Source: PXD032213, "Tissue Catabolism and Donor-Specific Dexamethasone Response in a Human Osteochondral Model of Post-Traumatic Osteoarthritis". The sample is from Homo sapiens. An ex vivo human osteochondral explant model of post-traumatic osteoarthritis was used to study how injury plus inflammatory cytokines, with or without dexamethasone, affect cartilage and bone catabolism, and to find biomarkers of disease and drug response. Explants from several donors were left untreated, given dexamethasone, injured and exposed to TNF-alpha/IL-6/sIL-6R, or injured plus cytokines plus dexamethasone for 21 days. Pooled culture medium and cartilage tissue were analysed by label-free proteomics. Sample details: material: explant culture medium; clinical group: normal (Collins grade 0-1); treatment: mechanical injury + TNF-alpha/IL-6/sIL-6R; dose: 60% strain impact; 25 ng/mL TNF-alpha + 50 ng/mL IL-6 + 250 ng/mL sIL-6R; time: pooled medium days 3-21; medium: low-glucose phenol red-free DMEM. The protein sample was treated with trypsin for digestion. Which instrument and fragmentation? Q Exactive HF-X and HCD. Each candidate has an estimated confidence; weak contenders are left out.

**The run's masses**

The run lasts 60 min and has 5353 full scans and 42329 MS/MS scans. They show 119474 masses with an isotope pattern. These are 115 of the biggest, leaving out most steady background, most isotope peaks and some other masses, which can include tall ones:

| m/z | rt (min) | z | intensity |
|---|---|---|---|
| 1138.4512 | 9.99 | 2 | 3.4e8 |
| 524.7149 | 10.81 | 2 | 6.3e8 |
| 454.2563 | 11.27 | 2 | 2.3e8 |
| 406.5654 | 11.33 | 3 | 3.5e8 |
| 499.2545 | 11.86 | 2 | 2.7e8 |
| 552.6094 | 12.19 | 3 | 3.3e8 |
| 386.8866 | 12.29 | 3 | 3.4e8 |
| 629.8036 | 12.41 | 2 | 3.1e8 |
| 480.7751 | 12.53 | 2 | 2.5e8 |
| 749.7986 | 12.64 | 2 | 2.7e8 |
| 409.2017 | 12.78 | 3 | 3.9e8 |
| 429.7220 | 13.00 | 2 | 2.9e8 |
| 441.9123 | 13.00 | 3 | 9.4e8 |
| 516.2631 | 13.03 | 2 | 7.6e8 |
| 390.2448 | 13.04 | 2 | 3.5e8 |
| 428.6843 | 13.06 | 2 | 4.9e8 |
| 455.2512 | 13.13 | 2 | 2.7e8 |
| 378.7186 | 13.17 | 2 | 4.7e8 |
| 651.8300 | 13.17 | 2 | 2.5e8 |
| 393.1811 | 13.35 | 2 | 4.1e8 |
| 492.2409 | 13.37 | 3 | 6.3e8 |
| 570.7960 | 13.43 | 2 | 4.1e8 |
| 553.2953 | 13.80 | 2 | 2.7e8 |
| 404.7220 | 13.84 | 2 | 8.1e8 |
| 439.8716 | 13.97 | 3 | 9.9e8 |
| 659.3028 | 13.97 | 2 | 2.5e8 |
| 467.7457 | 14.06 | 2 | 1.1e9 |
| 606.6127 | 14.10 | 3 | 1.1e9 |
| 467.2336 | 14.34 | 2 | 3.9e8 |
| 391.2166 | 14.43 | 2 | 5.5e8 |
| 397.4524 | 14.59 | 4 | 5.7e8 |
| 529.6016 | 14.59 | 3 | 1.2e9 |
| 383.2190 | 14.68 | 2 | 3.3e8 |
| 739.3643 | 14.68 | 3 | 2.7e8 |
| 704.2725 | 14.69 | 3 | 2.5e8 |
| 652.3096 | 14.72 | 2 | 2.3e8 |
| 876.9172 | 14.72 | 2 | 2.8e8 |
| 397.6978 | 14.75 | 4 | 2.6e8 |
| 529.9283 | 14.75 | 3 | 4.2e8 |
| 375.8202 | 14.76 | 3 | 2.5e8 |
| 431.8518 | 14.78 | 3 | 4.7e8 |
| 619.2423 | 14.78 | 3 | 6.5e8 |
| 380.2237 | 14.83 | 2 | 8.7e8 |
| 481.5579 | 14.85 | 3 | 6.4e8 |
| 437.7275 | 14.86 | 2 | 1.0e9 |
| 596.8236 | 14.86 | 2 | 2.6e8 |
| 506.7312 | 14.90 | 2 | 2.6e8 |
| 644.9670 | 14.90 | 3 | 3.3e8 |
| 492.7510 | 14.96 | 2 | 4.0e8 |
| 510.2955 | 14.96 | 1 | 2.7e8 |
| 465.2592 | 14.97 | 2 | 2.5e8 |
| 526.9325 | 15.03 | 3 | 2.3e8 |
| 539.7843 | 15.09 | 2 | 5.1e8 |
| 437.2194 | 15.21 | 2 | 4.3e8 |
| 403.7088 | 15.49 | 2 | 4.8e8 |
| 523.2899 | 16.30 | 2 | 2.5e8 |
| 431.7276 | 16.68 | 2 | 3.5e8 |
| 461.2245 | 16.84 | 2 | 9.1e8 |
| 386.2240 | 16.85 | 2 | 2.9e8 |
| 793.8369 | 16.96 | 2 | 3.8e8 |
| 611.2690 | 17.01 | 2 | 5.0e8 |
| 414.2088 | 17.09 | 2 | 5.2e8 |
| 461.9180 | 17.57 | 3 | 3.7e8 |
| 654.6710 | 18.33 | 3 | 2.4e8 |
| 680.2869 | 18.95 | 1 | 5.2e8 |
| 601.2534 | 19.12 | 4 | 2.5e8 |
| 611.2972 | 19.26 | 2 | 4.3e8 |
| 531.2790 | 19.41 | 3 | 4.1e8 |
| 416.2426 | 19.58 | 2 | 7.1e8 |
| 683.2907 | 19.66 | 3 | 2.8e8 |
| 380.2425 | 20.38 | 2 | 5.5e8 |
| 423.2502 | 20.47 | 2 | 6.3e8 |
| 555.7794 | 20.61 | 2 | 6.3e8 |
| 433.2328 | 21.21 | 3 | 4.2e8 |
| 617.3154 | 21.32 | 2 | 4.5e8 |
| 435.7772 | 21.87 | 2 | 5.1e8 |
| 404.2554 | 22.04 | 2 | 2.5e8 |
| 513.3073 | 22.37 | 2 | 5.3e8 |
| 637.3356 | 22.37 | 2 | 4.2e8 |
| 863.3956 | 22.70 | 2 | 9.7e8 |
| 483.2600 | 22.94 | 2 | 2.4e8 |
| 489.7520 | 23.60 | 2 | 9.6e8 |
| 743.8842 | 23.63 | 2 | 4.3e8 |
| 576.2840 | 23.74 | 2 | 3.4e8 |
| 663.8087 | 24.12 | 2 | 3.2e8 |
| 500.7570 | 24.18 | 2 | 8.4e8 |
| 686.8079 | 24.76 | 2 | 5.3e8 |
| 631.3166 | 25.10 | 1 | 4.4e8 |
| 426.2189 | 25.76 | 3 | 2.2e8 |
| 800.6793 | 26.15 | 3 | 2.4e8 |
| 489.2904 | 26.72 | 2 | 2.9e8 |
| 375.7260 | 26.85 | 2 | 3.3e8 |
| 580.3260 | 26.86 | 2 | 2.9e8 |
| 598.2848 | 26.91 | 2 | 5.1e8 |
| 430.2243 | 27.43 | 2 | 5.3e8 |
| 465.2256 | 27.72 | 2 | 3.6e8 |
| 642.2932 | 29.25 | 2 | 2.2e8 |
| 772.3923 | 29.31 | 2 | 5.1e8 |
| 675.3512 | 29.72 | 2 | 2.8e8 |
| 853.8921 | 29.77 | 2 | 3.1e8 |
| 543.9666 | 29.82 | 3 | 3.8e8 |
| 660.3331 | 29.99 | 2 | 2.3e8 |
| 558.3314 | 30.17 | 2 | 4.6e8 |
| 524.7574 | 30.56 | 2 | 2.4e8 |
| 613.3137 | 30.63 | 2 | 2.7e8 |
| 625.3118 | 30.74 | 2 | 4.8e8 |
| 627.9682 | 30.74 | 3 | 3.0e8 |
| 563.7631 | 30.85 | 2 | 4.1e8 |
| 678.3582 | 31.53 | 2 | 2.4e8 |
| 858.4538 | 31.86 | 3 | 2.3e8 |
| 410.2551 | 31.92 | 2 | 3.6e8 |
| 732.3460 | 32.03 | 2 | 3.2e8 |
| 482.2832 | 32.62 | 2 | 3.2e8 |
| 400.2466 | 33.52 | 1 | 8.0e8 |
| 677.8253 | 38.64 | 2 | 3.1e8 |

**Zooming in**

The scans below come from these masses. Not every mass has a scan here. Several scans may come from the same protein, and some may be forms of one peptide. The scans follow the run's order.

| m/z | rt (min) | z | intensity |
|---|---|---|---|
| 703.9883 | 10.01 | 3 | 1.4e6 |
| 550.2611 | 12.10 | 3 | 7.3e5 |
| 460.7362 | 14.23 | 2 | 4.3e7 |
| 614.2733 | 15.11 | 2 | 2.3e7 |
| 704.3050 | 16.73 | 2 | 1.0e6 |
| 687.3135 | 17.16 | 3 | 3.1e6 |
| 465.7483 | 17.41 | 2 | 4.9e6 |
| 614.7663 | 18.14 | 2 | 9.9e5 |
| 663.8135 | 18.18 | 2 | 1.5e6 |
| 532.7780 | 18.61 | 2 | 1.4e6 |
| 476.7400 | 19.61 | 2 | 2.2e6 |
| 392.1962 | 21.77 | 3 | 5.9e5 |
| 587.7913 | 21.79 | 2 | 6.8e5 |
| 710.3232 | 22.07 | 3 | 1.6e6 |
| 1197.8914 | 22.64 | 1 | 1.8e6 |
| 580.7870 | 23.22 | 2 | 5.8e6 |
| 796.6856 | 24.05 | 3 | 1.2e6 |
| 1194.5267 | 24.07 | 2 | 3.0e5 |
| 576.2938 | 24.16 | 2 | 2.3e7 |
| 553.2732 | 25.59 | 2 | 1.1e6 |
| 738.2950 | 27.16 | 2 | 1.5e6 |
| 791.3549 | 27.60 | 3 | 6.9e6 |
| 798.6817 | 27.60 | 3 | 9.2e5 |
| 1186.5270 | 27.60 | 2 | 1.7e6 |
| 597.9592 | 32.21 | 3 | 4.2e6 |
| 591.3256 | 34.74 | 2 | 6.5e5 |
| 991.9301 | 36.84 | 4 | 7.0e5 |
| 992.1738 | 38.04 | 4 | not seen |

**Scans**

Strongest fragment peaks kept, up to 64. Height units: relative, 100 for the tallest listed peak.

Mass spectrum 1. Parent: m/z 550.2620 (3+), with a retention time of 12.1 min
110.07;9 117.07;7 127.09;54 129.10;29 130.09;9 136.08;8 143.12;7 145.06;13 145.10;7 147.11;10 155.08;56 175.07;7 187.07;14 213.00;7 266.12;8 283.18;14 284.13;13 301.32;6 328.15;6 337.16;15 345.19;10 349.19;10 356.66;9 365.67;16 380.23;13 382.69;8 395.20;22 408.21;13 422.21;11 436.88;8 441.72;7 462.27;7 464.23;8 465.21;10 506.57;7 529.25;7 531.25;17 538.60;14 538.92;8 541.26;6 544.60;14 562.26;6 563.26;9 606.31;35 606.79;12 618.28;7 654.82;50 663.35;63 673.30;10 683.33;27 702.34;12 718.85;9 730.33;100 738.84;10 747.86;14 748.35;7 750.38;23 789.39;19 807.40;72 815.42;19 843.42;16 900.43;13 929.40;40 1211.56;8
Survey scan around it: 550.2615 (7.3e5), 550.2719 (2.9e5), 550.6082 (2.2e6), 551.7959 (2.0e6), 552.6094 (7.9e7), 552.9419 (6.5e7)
Peak identities: 127.09 is a2, 155.08 is b2, 266.12 is b3-18, 283.18 is int(PGK), 284.13 is b3, 345.19 is y3, 380.23 is int(PPGK), 465.21 is y9^2, 529.25 is y10^2, 531.25 is y5, 654.82 is y13^2, 683.33 is y14^2, 738.84 is y15-18^2, 747.86 is y15^2, 929.40 is y9, 1211.56 is y12
Best match: GPEGPPGKPGEDGEP[+15.9949]GR (more likely than not, 70%); else something unlisted (less likely, 30%)
Protein: Collagen alpha-2(V) chain (COL5A2, P05997), if the peptide is right

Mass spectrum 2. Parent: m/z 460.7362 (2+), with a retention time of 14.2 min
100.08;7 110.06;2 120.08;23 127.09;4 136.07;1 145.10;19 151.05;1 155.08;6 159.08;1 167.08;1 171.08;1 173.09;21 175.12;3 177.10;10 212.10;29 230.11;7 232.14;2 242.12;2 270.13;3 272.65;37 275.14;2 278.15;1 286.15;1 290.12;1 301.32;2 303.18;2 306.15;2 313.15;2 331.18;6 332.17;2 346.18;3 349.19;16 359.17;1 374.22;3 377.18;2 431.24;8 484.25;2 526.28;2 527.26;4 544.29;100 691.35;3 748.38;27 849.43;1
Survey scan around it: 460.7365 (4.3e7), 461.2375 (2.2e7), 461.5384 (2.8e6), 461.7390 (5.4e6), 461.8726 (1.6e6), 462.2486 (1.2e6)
Peak identities: 120.08 is imm(F), 145.10 is a2, 155.08 is b2-18, 159.08 is int(TG), 173.09 is b2, 175.12 is y1, 212.10 is b3-18, 230.11 is b3, 232.14 is y2, 242.12 is int(PGS), 272.65 is y6^2, 286.15 is y3-17, 303.18 is y3, 306.15 is int(TGF), 313.15 is int(PGSA), 346.18 is y7^2, 349.19 is a4, 359.17 is b4-18, 377.18 is b4, 526.28 is y6-18, 527.26 is y6-17, 544.29 is y6, 691.35 is y7, 748.38 is y8, 849.43 is y9
Best match: ATGFPGSAGR (almost certain, 99%)
Protein: Collagen alpha-2(V) chain (COL5A2, P05997)

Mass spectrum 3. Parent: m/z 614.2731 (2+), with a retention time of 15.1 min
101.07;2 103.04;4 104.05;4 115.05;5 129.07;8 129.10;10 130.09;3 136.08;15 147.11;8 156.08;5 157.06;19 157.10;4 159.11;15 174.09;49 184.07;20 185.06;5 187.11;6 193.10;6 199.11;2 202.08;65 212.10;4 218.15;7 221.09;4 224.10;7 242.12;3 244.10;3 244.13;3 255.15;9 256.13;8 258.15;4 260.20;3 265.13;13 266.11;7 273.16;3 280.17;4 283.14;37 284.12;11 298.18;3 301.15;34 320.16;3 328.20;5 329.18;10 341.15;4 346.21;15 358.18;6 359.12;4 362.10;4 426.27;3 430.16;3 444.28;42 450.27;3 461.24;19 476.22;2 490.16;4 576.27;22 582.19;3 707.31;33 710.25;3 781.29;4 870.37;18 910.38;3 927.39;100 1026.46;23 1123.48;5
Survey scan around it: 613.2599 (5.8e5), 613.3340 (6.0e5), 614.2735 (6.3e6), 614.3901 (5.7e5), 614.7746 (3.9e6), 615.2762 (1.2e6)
Peak identities: 101.07 is imm(Q), 104.05 is imm(M), 129.10 is y1-18, 130.09 is y1-17, 136.08 is imm(Y), 147.11 is y1, 157.10 is int(VG), 159.11 is int(SV-28), 174.09 is a2, 184.07 is b2-18, 185.06 is b2-17, 187.11 is int(SV), 193.10 is int(GY-28), 202.08 is b2, 218.15 is y2, 221.09 is int(GY), 244.10 is int(DQ), 244.13 is int(SVG), 273.16 is a3, 283.14 is b3-18, 284.12 is b3-17, 301.15 is b3, 320.16 is int(VGY), 328.20 is y3-18, 329.18 is y3-17, 341.15 is b4-17, 346.21 is y3, 358.18 is b4, 359.12 is int(DDQ), 362.10 is int(MDD), 430.16 is int(DDQA), 461.24 is y4, 490.16 is int(MDDQ), 576.27 is y5, 707.31 is y6, 870.37 is y7, 927.39 is y8, 1026.46 is y9
Best match: NSVGYMDDQAK (almost certain, 99%)
Protein: Collagen alpha-2(V) chain (COL5A2, P05997)

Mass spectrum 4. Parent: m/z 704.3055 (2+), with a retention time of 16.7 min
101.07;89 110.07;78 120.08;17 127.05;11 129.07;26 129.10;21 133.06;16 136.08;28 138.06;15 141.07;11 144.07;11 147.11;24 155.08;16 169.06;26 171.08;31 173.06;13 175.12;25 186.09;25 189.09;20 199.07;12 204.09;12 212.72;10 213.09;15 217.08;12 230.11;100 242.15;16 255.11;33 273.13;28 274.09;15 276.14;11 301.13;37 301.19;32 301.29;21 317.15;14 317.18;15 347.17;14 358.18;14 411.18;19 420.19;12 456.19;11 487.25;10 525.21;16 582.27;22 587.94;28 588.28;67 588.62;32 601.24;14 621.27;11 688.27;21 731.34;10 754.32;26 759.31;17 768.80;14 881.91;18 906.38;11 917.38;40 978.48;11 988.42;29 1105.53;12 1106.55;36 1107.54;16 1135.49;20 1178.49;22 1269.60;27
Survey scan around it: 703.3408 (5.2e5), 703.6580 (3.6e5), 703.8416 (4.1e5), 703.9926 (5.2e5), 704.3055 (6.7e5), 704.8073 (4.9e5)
Peak identities: 101.07 is imm(Q), 110.07 is imm(H), 120.08 is imm(F), 127.05 is b2-18, 133.06 is y1, 136.08 is imm(Y), 213.09 is y2-17, 230.11 is y2, 255.11 is b3-18, 317.15 is y3, 420.19 is b4, 582.27 is y5, 754.32 is y7, 917.38 is y8, 988.42 is y9, 1135.49 is y10, 1178.49 is b11
Best match: GSQFAYGDHQSPN (almost certain, 99%)
Protein: Collagen alpha-2(V) chain (COL5A2, P05997)

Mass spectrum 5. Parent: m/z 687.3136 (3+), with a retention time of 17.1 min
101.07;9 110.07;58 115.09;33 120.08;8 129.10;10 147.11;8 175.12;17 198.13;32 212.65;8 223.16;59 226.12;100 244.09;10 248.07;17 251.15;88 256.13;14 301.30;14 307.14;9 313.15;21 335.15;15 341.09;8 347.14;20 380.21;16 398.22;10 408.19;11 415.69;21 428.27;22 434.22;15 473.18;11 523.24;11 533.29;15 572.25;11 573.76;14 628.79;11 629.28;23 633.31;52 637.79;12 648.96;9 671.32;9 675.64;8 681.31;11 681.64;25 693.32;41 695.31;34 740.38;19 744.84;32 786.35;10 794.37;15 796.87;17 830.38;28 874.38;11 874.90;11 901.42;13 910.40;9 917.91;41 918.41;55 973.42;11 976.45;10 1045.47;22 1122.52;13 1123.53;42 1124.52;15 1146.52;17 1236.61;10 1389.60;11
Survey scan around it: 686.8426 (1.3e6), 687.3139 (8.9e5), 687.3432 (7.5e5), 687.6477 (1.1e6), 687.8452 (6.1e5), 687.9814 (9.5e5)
Peak identities: 101.07 is imm(Q), 110.07 is imm(H), 175.12 is y1, 198.13 is a2, 226.12 is b2, 244.09 is int(DQ), 248.07 is int(SC[+57.0215]), 313.15 is b3, 335.15 is y2, 347.14 is int(SC[+57.0215]V), 415.69 is y6^2, 434.22 is y3, 473.18 is b4, 523.24 is y9^2, 533.29 is y4, 572.25 is b5, 573.76 is y10^2, 628.79 is y11-18^2, 629.28 is y11-17^2, 637.79 is y11^2, 671.32 is b6, 681.31 is precursor-18^3, 681.64 is precursor-17^3, 693.32 is y5, 695.31 is y12^2, 744.84 is y13^2, 786.35 is b7, 794.37 is y14^2, 830.38 is y6, 874.38 is y15^2, 901.42 is y7, 917.91 is y16^2, 918.41 is y16^2 iso1, 973.42 is y17-17^2, 1045.47 is y9, 1146.52 is y10, 1389.60 is y12
Best match: PQSC[+57.0215]VVDQTGSAHC[+57.0215]VVC[+57.0215]R (almost certain, 99%)
Protein: Follistatin-related protein 3 (FSTL3, O95633)

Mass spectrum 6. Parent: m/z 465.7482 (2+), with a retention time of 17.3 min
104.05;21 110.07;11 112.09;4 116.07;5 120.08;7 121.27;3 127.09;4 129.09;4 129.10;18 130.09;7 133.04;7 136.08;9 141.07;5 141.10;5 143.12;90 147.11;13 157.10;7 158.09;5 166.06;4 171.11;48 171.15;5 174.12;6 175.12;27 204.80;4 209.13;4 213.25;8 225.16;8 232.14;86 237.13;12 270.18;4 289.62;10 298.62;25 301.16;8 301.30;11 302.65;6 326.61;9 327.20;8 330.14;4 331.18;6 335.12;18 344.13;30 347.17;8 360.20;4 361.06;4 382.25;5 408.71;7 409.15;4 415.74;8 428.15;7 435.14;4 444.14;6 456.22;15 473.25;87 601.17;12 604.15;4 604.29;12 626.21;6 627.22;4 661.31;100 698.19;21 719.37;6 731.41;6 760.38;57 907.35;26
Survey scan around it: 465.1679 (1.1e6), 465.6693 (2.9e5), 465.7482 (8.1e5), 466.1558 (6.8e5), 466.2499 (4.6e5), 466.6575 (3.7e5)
Peak identities: 104.05 is imm(M), 112.09 is imm(R-17), 129.10 is int(VG-28), 143.12 is a2, 157.10 is int(VG), 158.09 is y1-17, 171.11 is b2, 175.12 is y1, 237.13 is y4^2, 270.18 is b3, 302.65 is y5^2, 327.20 is b4, 360.20 is y3, 456.22 is y4-17, 473.25 is y4, 604.29 is y5, 661.31 is y6, 760.38 is y7
Best match: GIVGMP[+15.9949]GQR (almost certain, 98%)
Protein: Collagen alpha-2(V) chain (COL5A2, P05997)

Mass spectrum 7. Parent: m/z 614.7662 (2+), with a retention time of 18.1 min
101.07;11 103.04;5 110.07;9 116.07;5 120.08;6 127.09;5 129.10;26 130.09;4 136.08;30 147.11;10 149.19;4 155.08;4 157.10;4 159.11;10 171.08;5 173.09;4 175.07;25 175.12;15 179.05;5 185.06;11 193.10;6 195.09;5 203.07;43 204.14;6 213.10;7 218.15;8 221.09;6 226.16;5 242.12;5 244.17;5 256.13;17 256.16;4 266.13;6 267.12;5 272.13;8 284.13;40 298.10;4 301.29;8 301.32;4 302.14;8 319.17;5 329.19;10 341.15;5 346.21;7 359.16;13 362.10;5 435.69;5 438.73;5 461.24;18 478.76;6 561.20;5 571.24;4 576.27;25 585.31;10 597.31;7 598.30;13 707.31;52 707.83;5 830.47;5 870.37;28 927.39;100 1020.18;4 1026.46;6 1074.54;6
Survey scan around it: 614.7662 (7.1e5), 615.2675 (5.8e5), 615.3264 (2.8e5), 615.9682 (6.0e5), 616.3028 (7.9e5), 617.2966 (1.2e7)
Compared with scan 3, this peptide measures about 0.99 Da heavier. The peaks in common include that scan's y2, y3, y4, y5, y6, y7, y8 and y9. Shifted by that mass: that scan's b2 to 203.07, b3 to 302.14, b4 to 359.16.
Peak identities: 101.07 is imm(Q), 129.10 is y1-18, 130.09 is y1-17, 136.08 is imm(Y), 147.11 is y1, 157.10 is int(VG), 175.07 is a2, 185.06 is b2-18, 193.10 is int(GY-28), 203.07 is b2, 218.15 is y2, 221.09 is int(GY), 284.13 is b3-18, 302.14 is b3, 329.19 is y3-17, 341.15 is b4-18, 346.21 is y3, 359.16 is b4, 435.69 is y7^2, 461.24 is y4, 576.27 is y5, 707.31 is y6, 870.37 is y7, 927.39 is y8, 1026.46 is y9
Best match: N[+0.9840]SVGYMDDQAK (almost certain, 98%)
Protein: Collagen alpha-2(V) chain (COL5A2, P05997)

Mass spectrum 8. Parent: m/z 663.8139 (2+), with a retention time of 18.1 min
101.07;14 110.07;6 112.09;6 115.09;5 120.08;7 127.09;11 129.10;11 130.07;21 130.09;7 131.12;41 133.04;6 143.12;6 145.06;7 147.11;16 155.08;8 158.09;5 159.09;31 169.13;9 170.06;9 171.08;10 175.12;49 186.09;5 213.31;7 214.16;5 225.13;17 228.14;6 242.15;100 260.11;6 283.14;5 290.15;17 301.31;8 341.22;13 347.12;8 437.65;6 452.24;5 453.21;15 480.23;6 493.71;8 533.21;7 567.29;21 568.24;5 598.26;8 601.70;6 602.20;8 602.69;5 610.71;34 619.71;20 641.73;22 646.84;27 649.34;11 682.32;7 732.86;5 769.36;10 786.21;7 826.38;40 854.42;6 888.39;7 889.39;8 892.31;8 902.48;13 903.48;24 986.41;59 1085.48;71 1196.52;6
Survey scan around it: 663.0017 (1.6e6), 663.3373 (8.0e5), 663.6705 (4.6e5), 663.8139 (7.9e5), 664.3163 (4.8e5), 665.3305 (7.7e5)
Peak identities: 101.07 is imm(Q), 112.09 is imm(R-17), 133.04 is imm(C(cam)), 145.06 is int(GS), 158.09 is y1-17, 175.12 is y1, 214.16 is a2, 225.13 is b2-17, 228.14 is int(QV), 242.15 is b2, 260.11 is int(VC[+57.0215]), 341.22 is b3, 493.71 is y9^2, 567.29 is y5, 598.26 is y11-18^2, 682.32 is y6, 826.38 is y8, 888.39 is b9, 986.41 is y9, 1085.48 is y10, 1196.52 is y11-17
Best match: LQVC[+57.0215]GSDGATYR (almost certain, 99%)
Protein: Follistatin-related protein 3 (FSTL3, O95633)

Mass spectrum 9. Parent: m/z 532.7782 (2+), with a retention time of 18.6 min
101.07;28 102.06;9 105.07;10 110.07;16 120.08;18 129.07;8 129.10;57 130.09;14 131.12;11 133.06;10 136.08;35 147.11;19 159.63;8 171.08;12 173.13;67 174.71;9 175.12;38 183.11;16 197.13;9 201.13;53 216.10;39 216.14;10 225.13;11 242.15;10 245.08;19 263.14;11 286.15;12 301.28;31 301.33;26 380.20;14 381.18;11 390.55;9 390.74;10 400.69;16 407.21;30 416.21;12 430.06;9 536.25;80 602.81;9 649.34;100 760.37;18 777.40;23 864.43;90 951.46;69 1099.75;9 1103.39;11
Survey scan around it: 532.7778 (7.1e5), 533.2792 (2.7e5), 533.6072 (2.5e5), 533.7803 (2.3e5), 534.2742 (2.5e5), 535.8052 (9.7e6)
Peak identities: 101.07 is imm(Q), 102.06 is imm(E), 173.13 is a2, 175.12 is y1, 183.11 is b2-18, 201.13 is b2, 216.10 is int(SQ), 242.15 is int(QI), 380.20 is y6-18^2, 407.21 is y3, 416.21 is b4, 536.25 is y4, 649.34 is y5, 760.37 is y6-17, 777.40 is y6, 864.43 is y7, 951.46 is y8
Best match: LSSQIETMR (almost certain, 99%)
Protein: Collagen alpha-2(V) chain (COL5A2, P05997)

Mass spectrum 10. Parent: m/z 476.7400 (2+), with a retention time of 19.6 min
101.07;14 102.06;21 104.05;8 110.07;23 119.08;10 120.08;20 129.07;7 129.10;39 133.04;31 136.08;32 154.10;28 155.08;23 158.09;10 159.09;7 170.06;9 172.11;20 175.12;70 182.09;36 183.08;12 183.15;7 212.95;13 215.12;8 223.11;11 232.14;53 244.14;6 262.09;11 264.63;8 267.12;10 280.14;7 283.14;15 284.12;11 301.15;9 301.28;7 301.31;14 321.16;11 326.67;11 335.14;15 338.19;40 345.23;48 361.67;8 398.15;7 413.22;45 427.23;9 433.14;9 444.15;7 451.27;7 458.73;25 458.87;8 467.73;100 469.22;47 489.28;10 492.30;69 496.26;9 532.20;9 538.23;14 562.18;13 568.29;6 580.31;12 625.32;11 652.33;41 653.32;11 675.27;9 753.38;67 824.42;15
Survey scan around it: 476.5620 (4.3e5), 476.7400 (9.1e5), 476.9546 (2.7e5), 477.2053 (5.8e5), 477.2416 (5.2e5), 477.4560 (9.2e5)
Peak identities: 101.07 is a1, 120.08 is imm(F), 133.04 is imm(C(cam)), 158.09 is y1-17, 172.11 is a2, 175.12 is y1, 182.09 is b2-18, 183.08 is b2-17, 215.12 is y2-17, 232.14 is y2, 262.09 is int(TC[+57.0215]), 283.14 is b3-18, 284.12 is b3-17, 301.15 is b3, 326.67 is y5^2, 345.23 is y3, 444.15 is b4-17, 467.73 is precursor-18^2, 492.30 is y4, 652.33 is y5, 753.38 is y6, 824.42 is y7
Best match: QATC[+57.0215]FLGR (almost certain, 99%)
Protein: Follistatin-related protein 3 (FSTL3, O95633)

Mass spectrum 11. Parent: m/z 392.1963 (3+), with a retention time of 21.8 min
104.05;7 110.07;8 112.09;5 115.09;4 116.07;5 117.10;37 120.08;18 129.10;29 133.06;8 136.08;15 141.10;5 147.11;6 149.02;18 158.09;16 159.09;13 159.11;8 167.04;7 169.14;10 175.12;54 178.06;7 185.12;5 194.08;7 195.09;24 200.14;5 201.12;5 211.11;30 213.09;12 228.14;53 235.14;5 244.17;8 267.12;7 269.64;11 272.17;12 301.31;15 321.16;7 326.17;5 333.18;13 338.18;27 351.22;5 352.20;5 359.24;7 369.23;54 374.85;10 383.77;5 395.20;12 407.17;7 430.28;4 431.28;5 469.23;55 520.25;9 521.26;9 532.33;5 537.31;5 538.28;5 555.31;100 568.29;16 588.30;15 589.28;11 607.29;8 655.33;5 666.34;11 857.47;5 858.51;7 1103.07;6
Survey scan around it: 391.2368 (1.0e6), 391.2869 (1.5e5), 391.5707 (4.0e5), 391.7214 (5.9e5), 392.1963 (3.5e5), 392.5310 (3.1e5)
Peak identities: 104.05 is imm(M), 110.07 is imm(H), 112.09 is imm(R-17), 136.08 is imm(Y), 158.09 is y1-17, 175.12 is y1, 195.09 is b2, 321.16 is y2-17, 326.17 is int(PDL), 338.18 is y2, 407.17 is b4, 469.23 is y3, 520.25 is b5, 568.29 is y4, 589.28 is b6-18, 607.29 is b6, 655.33 is y5
Best match: GHPDLSVMYR (almost certain, 99%)
Protein: Follistatin-related protein 3 (FSTL3, O95633)

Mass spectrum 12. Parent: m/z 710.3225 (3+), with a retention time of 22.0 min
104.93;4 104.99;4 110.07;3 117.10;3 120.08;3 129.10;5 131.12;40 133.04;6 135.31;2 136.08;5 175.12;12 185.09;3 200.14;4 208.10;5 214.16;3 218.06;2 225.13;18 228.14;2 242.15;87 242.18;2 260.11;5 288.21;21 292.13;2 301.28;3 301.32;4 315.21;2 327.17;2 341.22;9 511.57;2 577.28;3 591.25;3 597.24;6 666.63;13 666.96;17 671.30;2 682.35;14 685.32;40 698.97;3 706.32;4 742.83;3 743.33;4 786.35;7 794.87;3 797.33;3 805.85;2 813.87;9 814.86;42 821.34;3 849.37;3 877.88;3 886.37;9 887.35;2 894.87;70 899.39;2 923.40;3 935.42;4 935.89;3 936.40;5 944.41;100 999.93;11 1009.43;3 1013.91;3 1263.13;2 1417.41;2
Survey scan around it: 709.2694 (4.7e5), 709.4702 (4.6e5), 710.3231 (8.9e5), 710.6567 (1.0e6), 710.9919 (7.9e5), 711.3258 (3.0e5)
Relative to scan 8, this peptide measures about 802.33 Da heavier. Shared peaks include scan 8's b2, b3 and y1. Shifted by that mass, divided by the ion's charge: that scan's y9^2 to 894.87 (y15^2 here).
Peak identities: 133.04 is imm(C(cam)), 136.08 is imm(Y), 175.12 is y1, 200.14 is int(QV-28), 214.16 is a2, 218.06 is int(C[+57.0215]G), 225.13 is b2-17, 228.14 is int(QV), 242.15 is b2, 260.11 is int(VC[+57.0215]), 288.21 is y2, 341.22 is b3, 577.28 is y4, 685.32 is y11^2, 706.32 is y5, 742.83 is y12^2, 743.33 is y12^2 iso1, 786.35 is y13^2, 805.85 is y14-18^2, 814.86 is y14^2, 821.34 is y6, 886.37 is y15-17^2, 894.87 is y15^2, 935.89 is y16-17^2, 936.40 is y16-17^2 iso1, 944.41 is y16^2, 999.93 is y17-17^2
Best match: LQVC[+57.0215]GSDGATYRDEC[+57.0215]ELR (almost certain, 99%)
Protein: Follistatin-related protein 3 (FSTL3, O95633)

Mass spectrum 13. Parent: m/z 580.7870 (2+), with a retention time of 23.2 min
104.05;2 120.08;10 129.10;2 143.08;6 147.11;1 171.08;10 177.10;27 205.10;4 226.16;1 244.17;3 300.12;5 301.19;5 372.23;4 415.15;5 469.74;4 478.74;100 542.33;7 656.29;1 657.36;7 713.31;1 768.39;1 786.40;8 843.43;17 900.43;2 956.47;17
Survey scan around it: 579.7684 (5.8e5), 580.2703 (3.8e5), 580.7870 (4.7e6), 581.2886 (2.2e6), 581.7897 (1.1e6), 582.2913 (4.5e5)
Peak identities: 120.08 is imm(F), 129.10 is y1-18, 143.08 is int(P[+15.9949]G-28), 147.11 is y1, 171.08 is int(P[+15.9949]G), 177.10 is a2, 205.10 is b2, 226.16 is y2-18, 244.17 is y2, 301.19 is y3, 469.74 is y10-18^2, 478.74 is y10^2, 768.39 is y8-18, 786.40 is y8, 843.43 is y9, 956.47 is y10
Best match: GFP[+15.9949]GSDGLP[+15.9949]GPK (more likely than not, 75%); else something unlisted (less likely, 25%)
Protein: Collagen alpha-2(V) chain (COL5A2, P05997), if the peptide is right

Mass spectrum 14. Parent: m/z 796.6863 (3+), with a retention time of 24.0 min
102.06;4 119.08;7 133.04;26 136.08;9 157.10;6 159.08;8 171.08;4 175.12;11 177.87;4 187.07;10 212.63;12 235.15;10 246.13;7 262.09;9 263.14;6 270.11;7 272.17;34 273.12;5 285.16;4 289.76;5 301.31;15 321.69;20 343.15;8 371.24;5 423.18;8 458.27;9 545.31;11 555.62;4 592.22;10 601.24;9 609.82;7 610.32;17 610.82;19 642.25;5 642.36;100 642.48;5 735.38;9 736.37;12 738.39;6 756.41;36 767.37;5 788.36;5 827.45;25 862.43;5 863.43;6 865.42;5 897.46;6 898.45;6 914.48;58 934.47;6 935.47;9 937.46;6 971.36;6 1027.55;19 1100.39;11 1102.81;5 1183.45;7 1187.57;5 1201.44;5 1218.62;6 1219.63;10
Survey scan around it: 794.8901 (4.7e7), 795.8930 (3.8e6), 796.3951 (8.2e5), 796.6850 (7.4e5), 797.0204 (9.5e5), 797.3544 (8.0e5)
Peak identities: 102.06 is imm(E), 133.04 is imm(C(cam)), 136.08 is imm(Y), 159.08 is int(TG), 175.12 is y1, 187.07 is int(GE), 235.15 is a2, 262.09 is int(NM[+15.9949]), 263.14 is b2, 272.17 is y2, 273.12 is int(SAN), 321.69 is y6^2, 371.24 is y3, 423.18 is b3, 458.27 is y4, 545.31 is y5, 642.36 is y6, 738.39 is y7-18, 756.41 is y7, 788.36 is y15^2, 827.45 is y8, 897.46 is y9-17, 914.48 is y9, 971.36 is b8, 1027.55 is y10, 1100.39 is b9, 1183.45 is b10-18, 1187.57 is y11, 1201.44 is b10
Best match: VYC[+57.0215]NM[+15.9949]ETGETC[+57.0215]ISANPSSVPR (almost certain, 99%)
Protein: Collagen alpha-2(V) chain (COL5A2, P05997)

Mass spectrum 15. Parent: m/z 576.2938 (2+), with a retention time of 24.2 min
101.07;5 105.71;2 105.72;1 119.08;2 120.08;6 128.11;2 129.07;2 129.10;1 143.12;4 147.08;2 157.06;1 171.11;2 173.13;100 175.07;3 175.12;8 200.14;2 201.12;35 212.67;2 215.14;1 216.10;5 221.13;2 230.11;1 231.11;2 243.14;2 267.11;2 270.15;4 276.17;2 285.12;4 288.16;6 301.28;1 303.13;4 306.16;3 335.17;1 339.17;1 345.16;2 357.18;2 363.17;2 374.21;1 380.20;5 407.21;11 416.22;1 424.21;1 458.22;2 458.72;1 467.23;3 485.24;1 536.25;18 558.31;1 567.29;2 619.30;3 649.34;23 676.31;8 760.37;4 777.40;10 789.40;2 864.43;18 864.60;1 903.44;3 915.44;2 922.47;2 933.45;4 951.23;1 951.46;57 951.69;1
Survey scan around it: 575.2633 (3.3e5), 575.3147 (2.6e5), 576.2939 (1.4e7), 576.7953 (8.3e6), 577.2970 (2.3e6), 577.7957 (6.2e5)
Compared with scan 9, the neutral mass is about 87.03 Da heavier. Shared peaks include scan 9's y1, y3, y4, y5, y6, y7 and y8. Moved by the same mass: scan 9's b2 to 288.16 (b3 here).
Peak identities: 101.07 is imm(Q), 147.08 is int(SS-28), 157.06 is int(SS-18), 173.13 is a2, 175.07 is int(SS), 175.12 is y1, 201.12 is b2, 215.14 is int(IE-28), 216.10 is int(SQ), 243.14 is int(IE), 270.15 is b3-18, 285.12 is int(SSQ-18), 288.16 is b3, 303.13 is int(SSQ), 306.16 is y2, 357.18 is b4-18, 380.20 is y6-18^2, 407.21 is y3, 416.22 is int(LSSQ), 424.21 is y7-17^2, 458.22 is int(SQIE), 467.23 is y8-18^2, 485.24 is b5-18, 536.25 is y4, 567.29 is precursor-18^2, 649.34 is y5, 760.37 is y6-17, 777.40 is y6, 864.43 is y7, 933.45 is y8-18, 951.46 is y8
Best match: SLSSQIETMR (almost certain, 99%)
Protein: Collagen alpha-2(V) chain (COL5A2, P05997)
Probable co-eluting peptide: FTNIGPDTMR/2 at m/z 576.28, with 363.17 is b3, 676.31 is y6, 789.40 is y7, 903.44 is y8

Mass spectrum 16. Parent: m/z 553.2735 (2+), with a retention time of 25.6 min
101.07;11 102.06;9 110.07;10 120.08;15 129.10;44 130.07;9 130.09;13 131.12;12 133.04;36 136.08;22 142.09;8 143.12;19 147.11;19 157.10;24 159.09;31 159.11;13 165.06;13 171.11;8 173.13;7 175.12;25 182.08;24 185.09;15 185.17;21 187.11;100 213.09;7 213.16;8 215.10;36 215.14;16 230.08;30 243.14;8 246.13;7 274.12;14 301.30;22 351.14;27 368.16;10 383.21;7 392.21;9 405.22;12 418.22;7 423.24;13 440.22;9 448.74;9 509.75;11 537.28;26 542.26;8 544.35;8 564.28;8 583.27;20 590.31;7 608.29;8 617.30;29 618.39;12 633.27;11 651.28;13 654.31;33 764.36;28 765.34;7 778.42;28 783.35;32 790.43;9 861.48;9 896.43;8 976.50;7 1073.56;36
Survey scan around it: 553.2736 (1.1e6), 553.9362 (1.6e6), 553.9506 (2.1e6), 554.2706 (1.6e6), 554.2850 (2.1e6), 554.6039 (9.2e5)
Peak identities: 136.08 is imm(Y), 157.10 is a2, 159.09 is imm(W), 182.08 is y1, 185.09 is b2, 368.16 is y2, 509.75 is y8^2, 542.26 is b5, 564.28 is y4
Best match: SPDNKPVWY (more likely than not, 75%); else something unlisted (less likely, 25%)
Protein: Collagen alpha-2(V) chain (COL5A2, P05997), if the peptide is right

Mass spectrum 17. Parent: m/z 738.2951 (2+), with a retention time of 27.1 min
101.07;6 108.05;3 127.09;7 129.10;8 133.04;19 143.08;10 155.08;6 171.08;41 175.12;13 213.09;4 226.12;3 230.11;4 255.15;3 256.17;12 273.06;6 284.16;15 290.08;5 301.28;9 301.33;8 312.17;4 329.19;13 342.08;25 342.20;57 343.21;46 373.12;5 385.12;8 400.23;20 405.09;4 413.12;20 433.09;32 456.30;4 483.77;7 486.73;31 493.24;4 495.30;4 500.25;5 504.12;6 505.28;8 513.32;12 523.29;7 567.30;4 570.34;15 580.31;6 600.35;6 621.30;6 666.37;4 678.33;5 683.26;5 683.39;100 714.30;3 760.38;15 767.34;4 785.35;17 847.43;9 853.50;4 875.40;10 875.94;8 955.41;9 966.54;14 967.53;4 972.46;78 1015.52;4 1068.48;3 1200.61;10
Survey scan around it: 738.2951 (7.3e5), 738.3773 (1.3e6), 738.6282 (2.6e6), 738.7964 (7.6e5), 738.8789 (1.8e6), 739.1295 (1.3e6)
Peak identities: 133.04 is imm(C(cam)), 175.12 is y1, 273.06 is b2, 343.21 is y3, 373.12 is int(PDC[+57.0215]), 405.09 is a3, 433.09 is b3, 456.30 is y4, 486.73 is y9^2, 504.12 is b4, 513.32 is y5, 600.35 is y6, 760.38 is y7, 875.40 is y8, 972.46 is y9
Best match: C[+39.9949]EC[+57.0215]APDC[+57.0215]SGLPAR (more likely than not, 75%); else something unlisted (less likely, 25%)
Protein: Follistatin-related protein 3 (FSTL3, O95633), if the peptide is right

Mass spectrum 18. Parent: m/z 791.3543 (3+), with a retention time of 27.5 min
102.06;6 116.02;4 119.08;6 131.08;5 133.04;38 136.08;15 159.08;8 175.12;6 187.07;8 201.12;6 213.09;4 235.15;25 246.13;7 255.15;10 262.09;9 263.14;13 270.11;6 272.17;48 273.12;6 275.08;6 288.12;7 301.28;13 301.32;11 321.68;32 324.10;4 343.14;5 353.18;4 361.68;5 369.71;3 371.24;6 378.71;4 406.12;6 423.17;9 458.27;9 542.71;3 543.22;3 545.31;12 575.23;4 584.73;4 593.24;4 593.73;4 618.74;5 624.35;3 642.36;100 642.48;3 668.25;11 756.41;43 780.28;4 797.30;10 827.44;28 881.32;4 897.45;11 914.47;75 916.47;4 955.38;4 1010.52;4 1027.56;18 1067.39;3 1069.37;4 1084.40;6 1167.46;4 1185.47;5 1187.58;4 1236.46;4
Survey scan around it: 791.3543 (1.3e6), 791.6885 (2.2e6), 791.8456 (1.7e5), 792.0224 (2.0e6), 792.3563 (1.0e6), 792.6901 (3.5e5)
Relative to scan 14, the neutral mass is about 16.00 Da lighter. The peaks in common include scan 14's y5, y6, y6^2, y7, y8, y9, y10 and y11. Shifted by that mass: scan 14's b8 to 955.38, b9 to 1084.40, b10 to 1185.47.
Peak identities: 102.06 is imm(E), 131.08 is int(TG-28), 133.04 is imm(C(cam)), 136.08 is imm(Y), 159.08 is int(TG), 175.12 is y1, 187.07 is int(GE), 201.12 is int(IS), 235.15 is a2, 255.15 is y2-17, 262.09 is int(TC[+57.0215]), 263.14 is b2, 270.11 is int(ETG-18), 272.17 is y2, 273.12 is int(SAN), 275.08 is int(C[+57.0215]N), 288.12 is int(ETG), 321.68 is y6^2, 324.10 is int(YC[+57.0215]), 369.71 is y7-18^2, 371.24 is y3, 378.71 is y7^2, 406.12 is int(C[+57.0215]NM), 423.17 is b3, 458.27 is y4, 545.31 is y5, 624.35 is y6-18, 642.36 is y6, 668.25 is b5, 756.41 is y7, 780.28 is b6-17, 797.30 is b6, 827.44 is y8, 881.32 is b7-17, 897.45 is y9-17, 914.47 is y9, 955.38 is b8, 1010.52 is y10-17, 1027.56 is y10, 1067.39 is b9-17, 1084.40 is b9, 1167.46 is b10-18, 1185.47 is b10, 1187.58 is y11
Best match: VYC[+57.0215]NMETGETC[+57.0215]ISANPSSVPR (almost certain, 99%)
Protein: Collagen alpha-2(V) chain (COL5A2, P05997)

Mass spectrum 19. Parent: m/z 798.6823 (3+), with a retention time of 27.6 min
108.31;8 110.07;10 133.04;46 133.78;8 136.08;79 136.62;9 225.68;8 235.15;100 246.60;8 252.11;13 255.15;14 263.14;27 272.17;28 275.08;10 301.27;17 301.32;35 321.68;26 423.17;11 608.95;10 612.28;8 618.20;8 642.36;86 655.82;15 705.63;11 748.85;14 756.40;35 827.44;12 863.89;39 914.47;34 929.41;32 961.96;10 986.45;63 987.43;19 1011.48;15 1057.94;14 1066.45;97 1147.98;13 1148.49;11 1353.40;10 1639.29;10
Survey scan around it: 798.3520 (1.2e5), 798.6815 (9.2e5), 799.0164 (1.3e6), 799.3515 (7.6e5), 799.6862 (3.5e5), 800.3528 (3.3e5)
Against scan 18, this peptide measures about 21.98 Da heavier. Recurring here: that scan's b2, b3, y2, y6, y6^2, y7, y8 and y9.
Peak identities: 133.04 is imm(C(cam)), 136.08 is imm(Y), 235.15 is a2, 255.15 is y2-17, 263.14 is b2, 272.17 is y2, 275.08 is int(C[+57.0215]N), 321.68 is y6^2, 423.17 is b3, 642.36 is y6, 748.85 is y14^2, 756.40 is y7, 827.44 is y8, 863.89 is y16^2, 914.47 is y9, 929.41 is y17^2, 986.45 is y18^2, 1057.94 is y19-17^2, 1066.45 is y19^2, 1147.98 is y20^2
Best match: VYC[+57.0215]NMETGETC[+57.0215]ISANPSSVPR with a sodium ion in place of a proton (+21.982 Da) (unlocalised) (highly likely, 90%)
Protein: Collagen alpha-2(V) chain (COL5A2, P05997)

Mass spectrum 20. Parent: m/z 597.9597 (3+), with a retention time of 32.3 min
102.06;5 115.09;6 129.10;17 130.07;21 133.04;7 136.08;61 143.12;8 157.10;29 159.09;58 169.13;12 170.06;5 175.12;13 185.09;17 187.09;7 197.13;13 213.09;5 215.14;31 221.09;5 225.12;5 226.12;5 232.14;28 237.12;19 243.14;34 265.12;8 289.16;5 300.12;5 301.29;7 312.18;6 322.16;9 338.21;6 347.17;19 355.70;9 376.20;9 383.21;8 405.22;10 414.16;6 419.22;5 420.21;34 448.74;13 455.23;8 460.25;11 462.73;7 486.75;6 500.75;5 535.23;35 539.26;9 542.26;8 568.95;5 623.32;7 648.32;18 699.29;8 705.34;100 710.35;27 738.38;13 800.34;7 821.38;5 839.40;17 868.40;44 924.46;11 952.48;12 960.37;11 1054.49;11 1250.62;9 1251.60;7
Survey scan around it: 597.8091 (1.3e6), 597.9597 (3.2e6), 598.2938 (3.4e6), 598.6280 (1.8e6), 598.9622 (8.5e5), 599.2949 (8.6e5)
Peak identities: 136.08 is imm(Y), 157.10 is a2, 159.09 is imm(W), 169.13 is int(PV-28), 175.12 is y1, 185.09 is b2, 197.13 is int(PV), 213.09 is int(PD), 221.09 is int(YG), 289.16 is y2, 300.12 is b3, 383.21 is int(PVW), 414.16 is b4, 420.21 is y3, 455.23 is int(PDNK), 462.73 is b8^2, 535.23 is y4, 542.26 is b5, 568.95 is y14^3, 648.32 is y5, 705.34 is y6, 738.38 is b7, 868.40 is y7, 924.46 is b8, 1054.49 is y8, 1250.62 is y10
Best match: SPDNKPVWYGLDMNR (almost certain, 99%)
Protein: Collagen alpha-2(V) chain (COL5A2, P05997)
Probable co-eluting peptide: TYLGNALVC[+57.0215]TC[+57.0215]YGGSR/3 at m/z 597.95, with 265.12 is b2, 376.20 is y4, 539.26 is y5, 699.29 is y6, 800.34 is y7, 960.37 is y8

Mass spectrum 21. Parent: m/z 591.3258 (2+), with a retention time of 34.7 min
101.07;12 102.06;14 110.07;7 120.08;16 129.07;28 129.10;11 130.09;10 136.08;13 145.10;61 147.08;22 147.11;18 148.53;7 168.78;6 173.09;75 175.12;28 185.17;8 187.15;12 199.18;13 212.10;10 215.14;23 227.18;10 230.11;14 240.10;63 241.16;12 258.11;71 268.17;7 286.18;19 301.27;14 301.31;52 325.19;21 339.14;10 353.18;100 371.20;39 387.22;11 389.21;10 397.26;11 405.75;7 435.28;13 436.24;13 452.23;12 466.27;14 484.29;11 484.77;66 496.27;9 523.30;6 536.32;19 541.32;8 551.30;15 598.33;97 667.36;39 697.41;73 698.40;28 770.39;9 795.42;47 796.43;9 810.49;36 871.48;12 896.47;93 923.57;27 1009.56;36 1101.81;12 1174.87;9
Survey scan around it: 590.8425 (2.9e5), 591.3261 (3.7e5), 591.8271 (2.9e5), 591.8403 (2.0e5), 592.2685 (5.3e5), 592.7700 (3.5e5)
Peak identities: 101.07 is imm(Q), 120.08 is imm(F), 145.10 is a2, 173.09 is b2, 175.12 is y1, 268.17 is b3-18, 286.18 is b3, 387.22 is b4, 389.21 is y6-18^2, 435.28 is y3, 496.27 is y8-18^2, 536.32 is y4, 667.36 is y5, 795.42 is y6, 896.47 is y7, 1009.56 is y8
Best match: TAITQMTFLR (almost certain, 99%)
Protein: Collagen alpha-2(V) chain (COL5A2, P05997)

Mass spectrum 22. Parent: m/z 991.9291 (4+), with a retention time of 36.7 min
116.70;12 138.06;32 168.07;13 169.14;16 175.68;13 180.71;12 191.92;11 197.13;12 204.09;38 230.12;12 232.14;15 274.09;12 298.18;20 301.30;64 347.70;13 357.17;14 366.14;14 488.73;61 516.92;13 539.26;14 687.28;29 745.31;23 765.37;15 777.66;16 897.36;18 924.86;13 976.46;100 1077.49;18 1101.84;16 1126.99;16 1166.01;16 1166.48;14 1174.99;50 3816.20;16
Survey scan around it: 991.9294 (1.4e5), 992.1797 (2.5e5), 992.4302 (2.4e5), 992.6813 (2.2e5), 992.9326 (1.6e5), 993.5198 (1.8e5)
Peak identities: 169.14 is int(PV-28), 197.13 is int(PV), 230.12 is int(QT), 232.14 is y2, 488.73 is y10^2, 539.26 is y11^2, 745.31 is b6, 765.37 is y7, 976.46 is y10, 1077.49 is y11, 1166.01 is y22-18^2, 1166.48 is y22-17^2, 1174.99 is y22^2
Best match: IEC[+57.0215]QDVLDC[+57.0215]ADPVTPPGEC[+57.0215]C[+57.0215]PVC[+57.0215]SQTPGGGNTNFGR (about even, 60%); else something unlisted (about even, 40%)
Protein: Collagen alpha-2(V) chain (COL5A2, P05997), if the peptide is right

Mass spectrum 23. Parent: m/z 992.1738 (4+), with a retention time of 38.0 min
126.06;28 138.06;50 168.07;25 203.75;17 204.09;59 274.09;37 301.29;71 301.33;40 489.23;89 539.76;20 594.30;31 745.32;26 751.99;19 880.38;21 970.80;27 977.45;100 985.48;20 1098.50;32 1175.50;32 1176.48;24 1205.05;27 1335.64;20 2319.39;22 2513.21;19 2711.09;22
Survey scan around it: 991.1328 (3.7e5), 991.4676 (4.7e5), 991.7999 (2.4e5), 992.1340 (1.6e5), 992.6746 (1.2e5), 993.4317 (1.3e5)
Peak identities: 489.23 is y10^2, 539.76 is y11^2, 594.30 is y5, 745.32 is b6, 880.38 is y9, 977.45 is y10, 1175.50 is y22^2
Best match: IEC[+57.0215]QDVLDC[+57.0215]ADPVTPPGEC[+57.0215]C[+57.0215]PVC[+57.0215]SQTPGGGN[+0.9840]TNFGR (about even, 55%); else something unlisted (about even, 45%)
Protein: Collagen alpha-2(V) chain (COL5A2, P05997), if the peptide is right

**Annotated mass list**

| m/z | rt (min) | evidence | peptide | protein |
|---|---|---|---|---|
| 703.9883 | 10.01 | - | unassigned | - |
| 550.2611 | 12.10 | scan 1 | GPEGPPGKPGEDGEP[+15.9949]GR (uncertain) | COL5A2, if the peptide is right |
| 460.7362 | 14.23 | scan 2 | ATGFPGSAGR | COL5A2 |
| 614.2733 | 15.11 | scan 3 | NSVGYMDDQAK | COL5A2 |
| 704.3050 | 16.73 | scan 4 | GSQFAYGDHQSPN | COL5A2 |
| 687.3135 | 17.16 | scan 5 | PQSC[+57.0215]VVDQTGSAHC[+57.0215]VVC[+57.0215]R | FSTL3 |
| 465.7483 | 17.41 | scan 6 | GIVGMP[+15.9949]GQR | COL5A2 |
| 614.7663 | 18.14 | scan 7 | N[+0.9840]SVGYMDDQAK | COL5A2 |
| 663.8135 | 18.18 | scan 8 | LQVC[+57.0215]GSDGATYR | FSTL3 |
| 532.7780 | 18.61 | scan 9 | LSSQIETMR | COL5A2 |
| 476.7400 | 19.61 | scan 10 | QATC[+57.0215]FLGR | FSTL3 |
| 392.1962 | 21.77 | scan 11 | GHPDLSVMYR | FSTL3 |
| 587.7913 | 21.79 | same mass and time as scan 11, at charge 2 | GHPDLSVMYR | FSTL3 |
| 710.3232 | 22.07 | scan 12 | LQVC[+57.0215]GSDGATYRDEC[+57.0215]ELR | FSTL3 |
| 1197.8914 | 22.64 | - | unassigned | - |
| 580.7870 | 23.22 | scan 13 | GFP[+15.9949]GSDGLP[+15.9949]GPK (uncertain) | COL5A2, if the peptide is right |
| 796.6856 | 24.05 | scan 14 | VYC[+57.0215]NM[+15.9949]ETGETC[+57.0215]ISANPSSVPR | COL5A2 |
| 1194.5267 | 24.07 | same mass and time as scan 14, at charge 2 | VYC[+57.0215]NM[+15.9949]ETGETC[+57.0215]ISANPSSVPR | COL5A2 |
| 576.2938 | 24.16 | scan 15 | SLSSQIETMR | COL5A2 |
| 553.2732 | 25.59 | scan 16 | SPDNKPVWY (uncertain) | COL5A2, if the peptide is right |
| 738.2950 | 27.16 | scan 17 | C[+39.9949]EC[+57.0215]APDC[+57.0215]SGLPAR (uncertain) | FSTL3, if the peptide is right |
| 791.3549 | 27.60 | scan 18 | VYC[+57.0215]NMETGETC[+57.0215]ISANPSSVPR | COL5A2 |
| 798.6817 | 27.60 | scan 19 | VYC[+57.0215]NMETGETC[+57.0215]ISANPSSVPR and a sodium ion in place of a proton (+21.982 Da), position not fixed by the fragments | COL5A2 |
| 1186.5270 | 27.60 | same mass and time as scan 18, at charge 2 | VYC[+57.0215]NMETGETC[+57.0215]ISANPSSVPR | COL5A2 |
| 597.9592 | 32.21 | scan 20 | SPDNKPVWYGLDMNR | COL5A2 |
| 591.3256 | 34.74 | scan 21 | TAITQMTFLR | COL5A2 |
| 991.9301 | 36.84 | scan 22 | IEC[+57.0215]QDVLDC[+57.0215]ADPVTPPGEC[+57.0215]C[+57.0215]PVC[+57.0215]SQTPGGGNTNFGR (uncertain) | COL5A2, if the peptide is right |
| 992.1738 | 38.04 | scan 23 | IEC[+57.0215]QDVLDC[+57.0215]ADPVTPPGEC[+57.0215]C[+57.0215]PVC[+57.0215]SQTPGGGN[+0.9840]TNFGR (uncertain) | COL5A2, if the peptide is right |

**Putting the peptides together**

- Scans 2, 3, 4, 6, 7, 9, 14, 15, 18, 19, 20 and 21: 9 peptides of Collagen alpha-2(V) chain (COL5A2, P05997). These scans cover residues 907-916, 993-1001, 1274-1283, 1326-1346, 1354-1391 and 1407-1417 of its 1499 residues. Scans 1, 13, 16, 22 and 23 may belong here too.
- Scans 5, 8, 10, 11 and 12: 5 peptides of Follistatin-related protein 3 (FSTL3, O95633). These scans cover residues 132-149, 155-164, 179-196 and 226-233 of its 263 residues. Scan 17 may belong here too.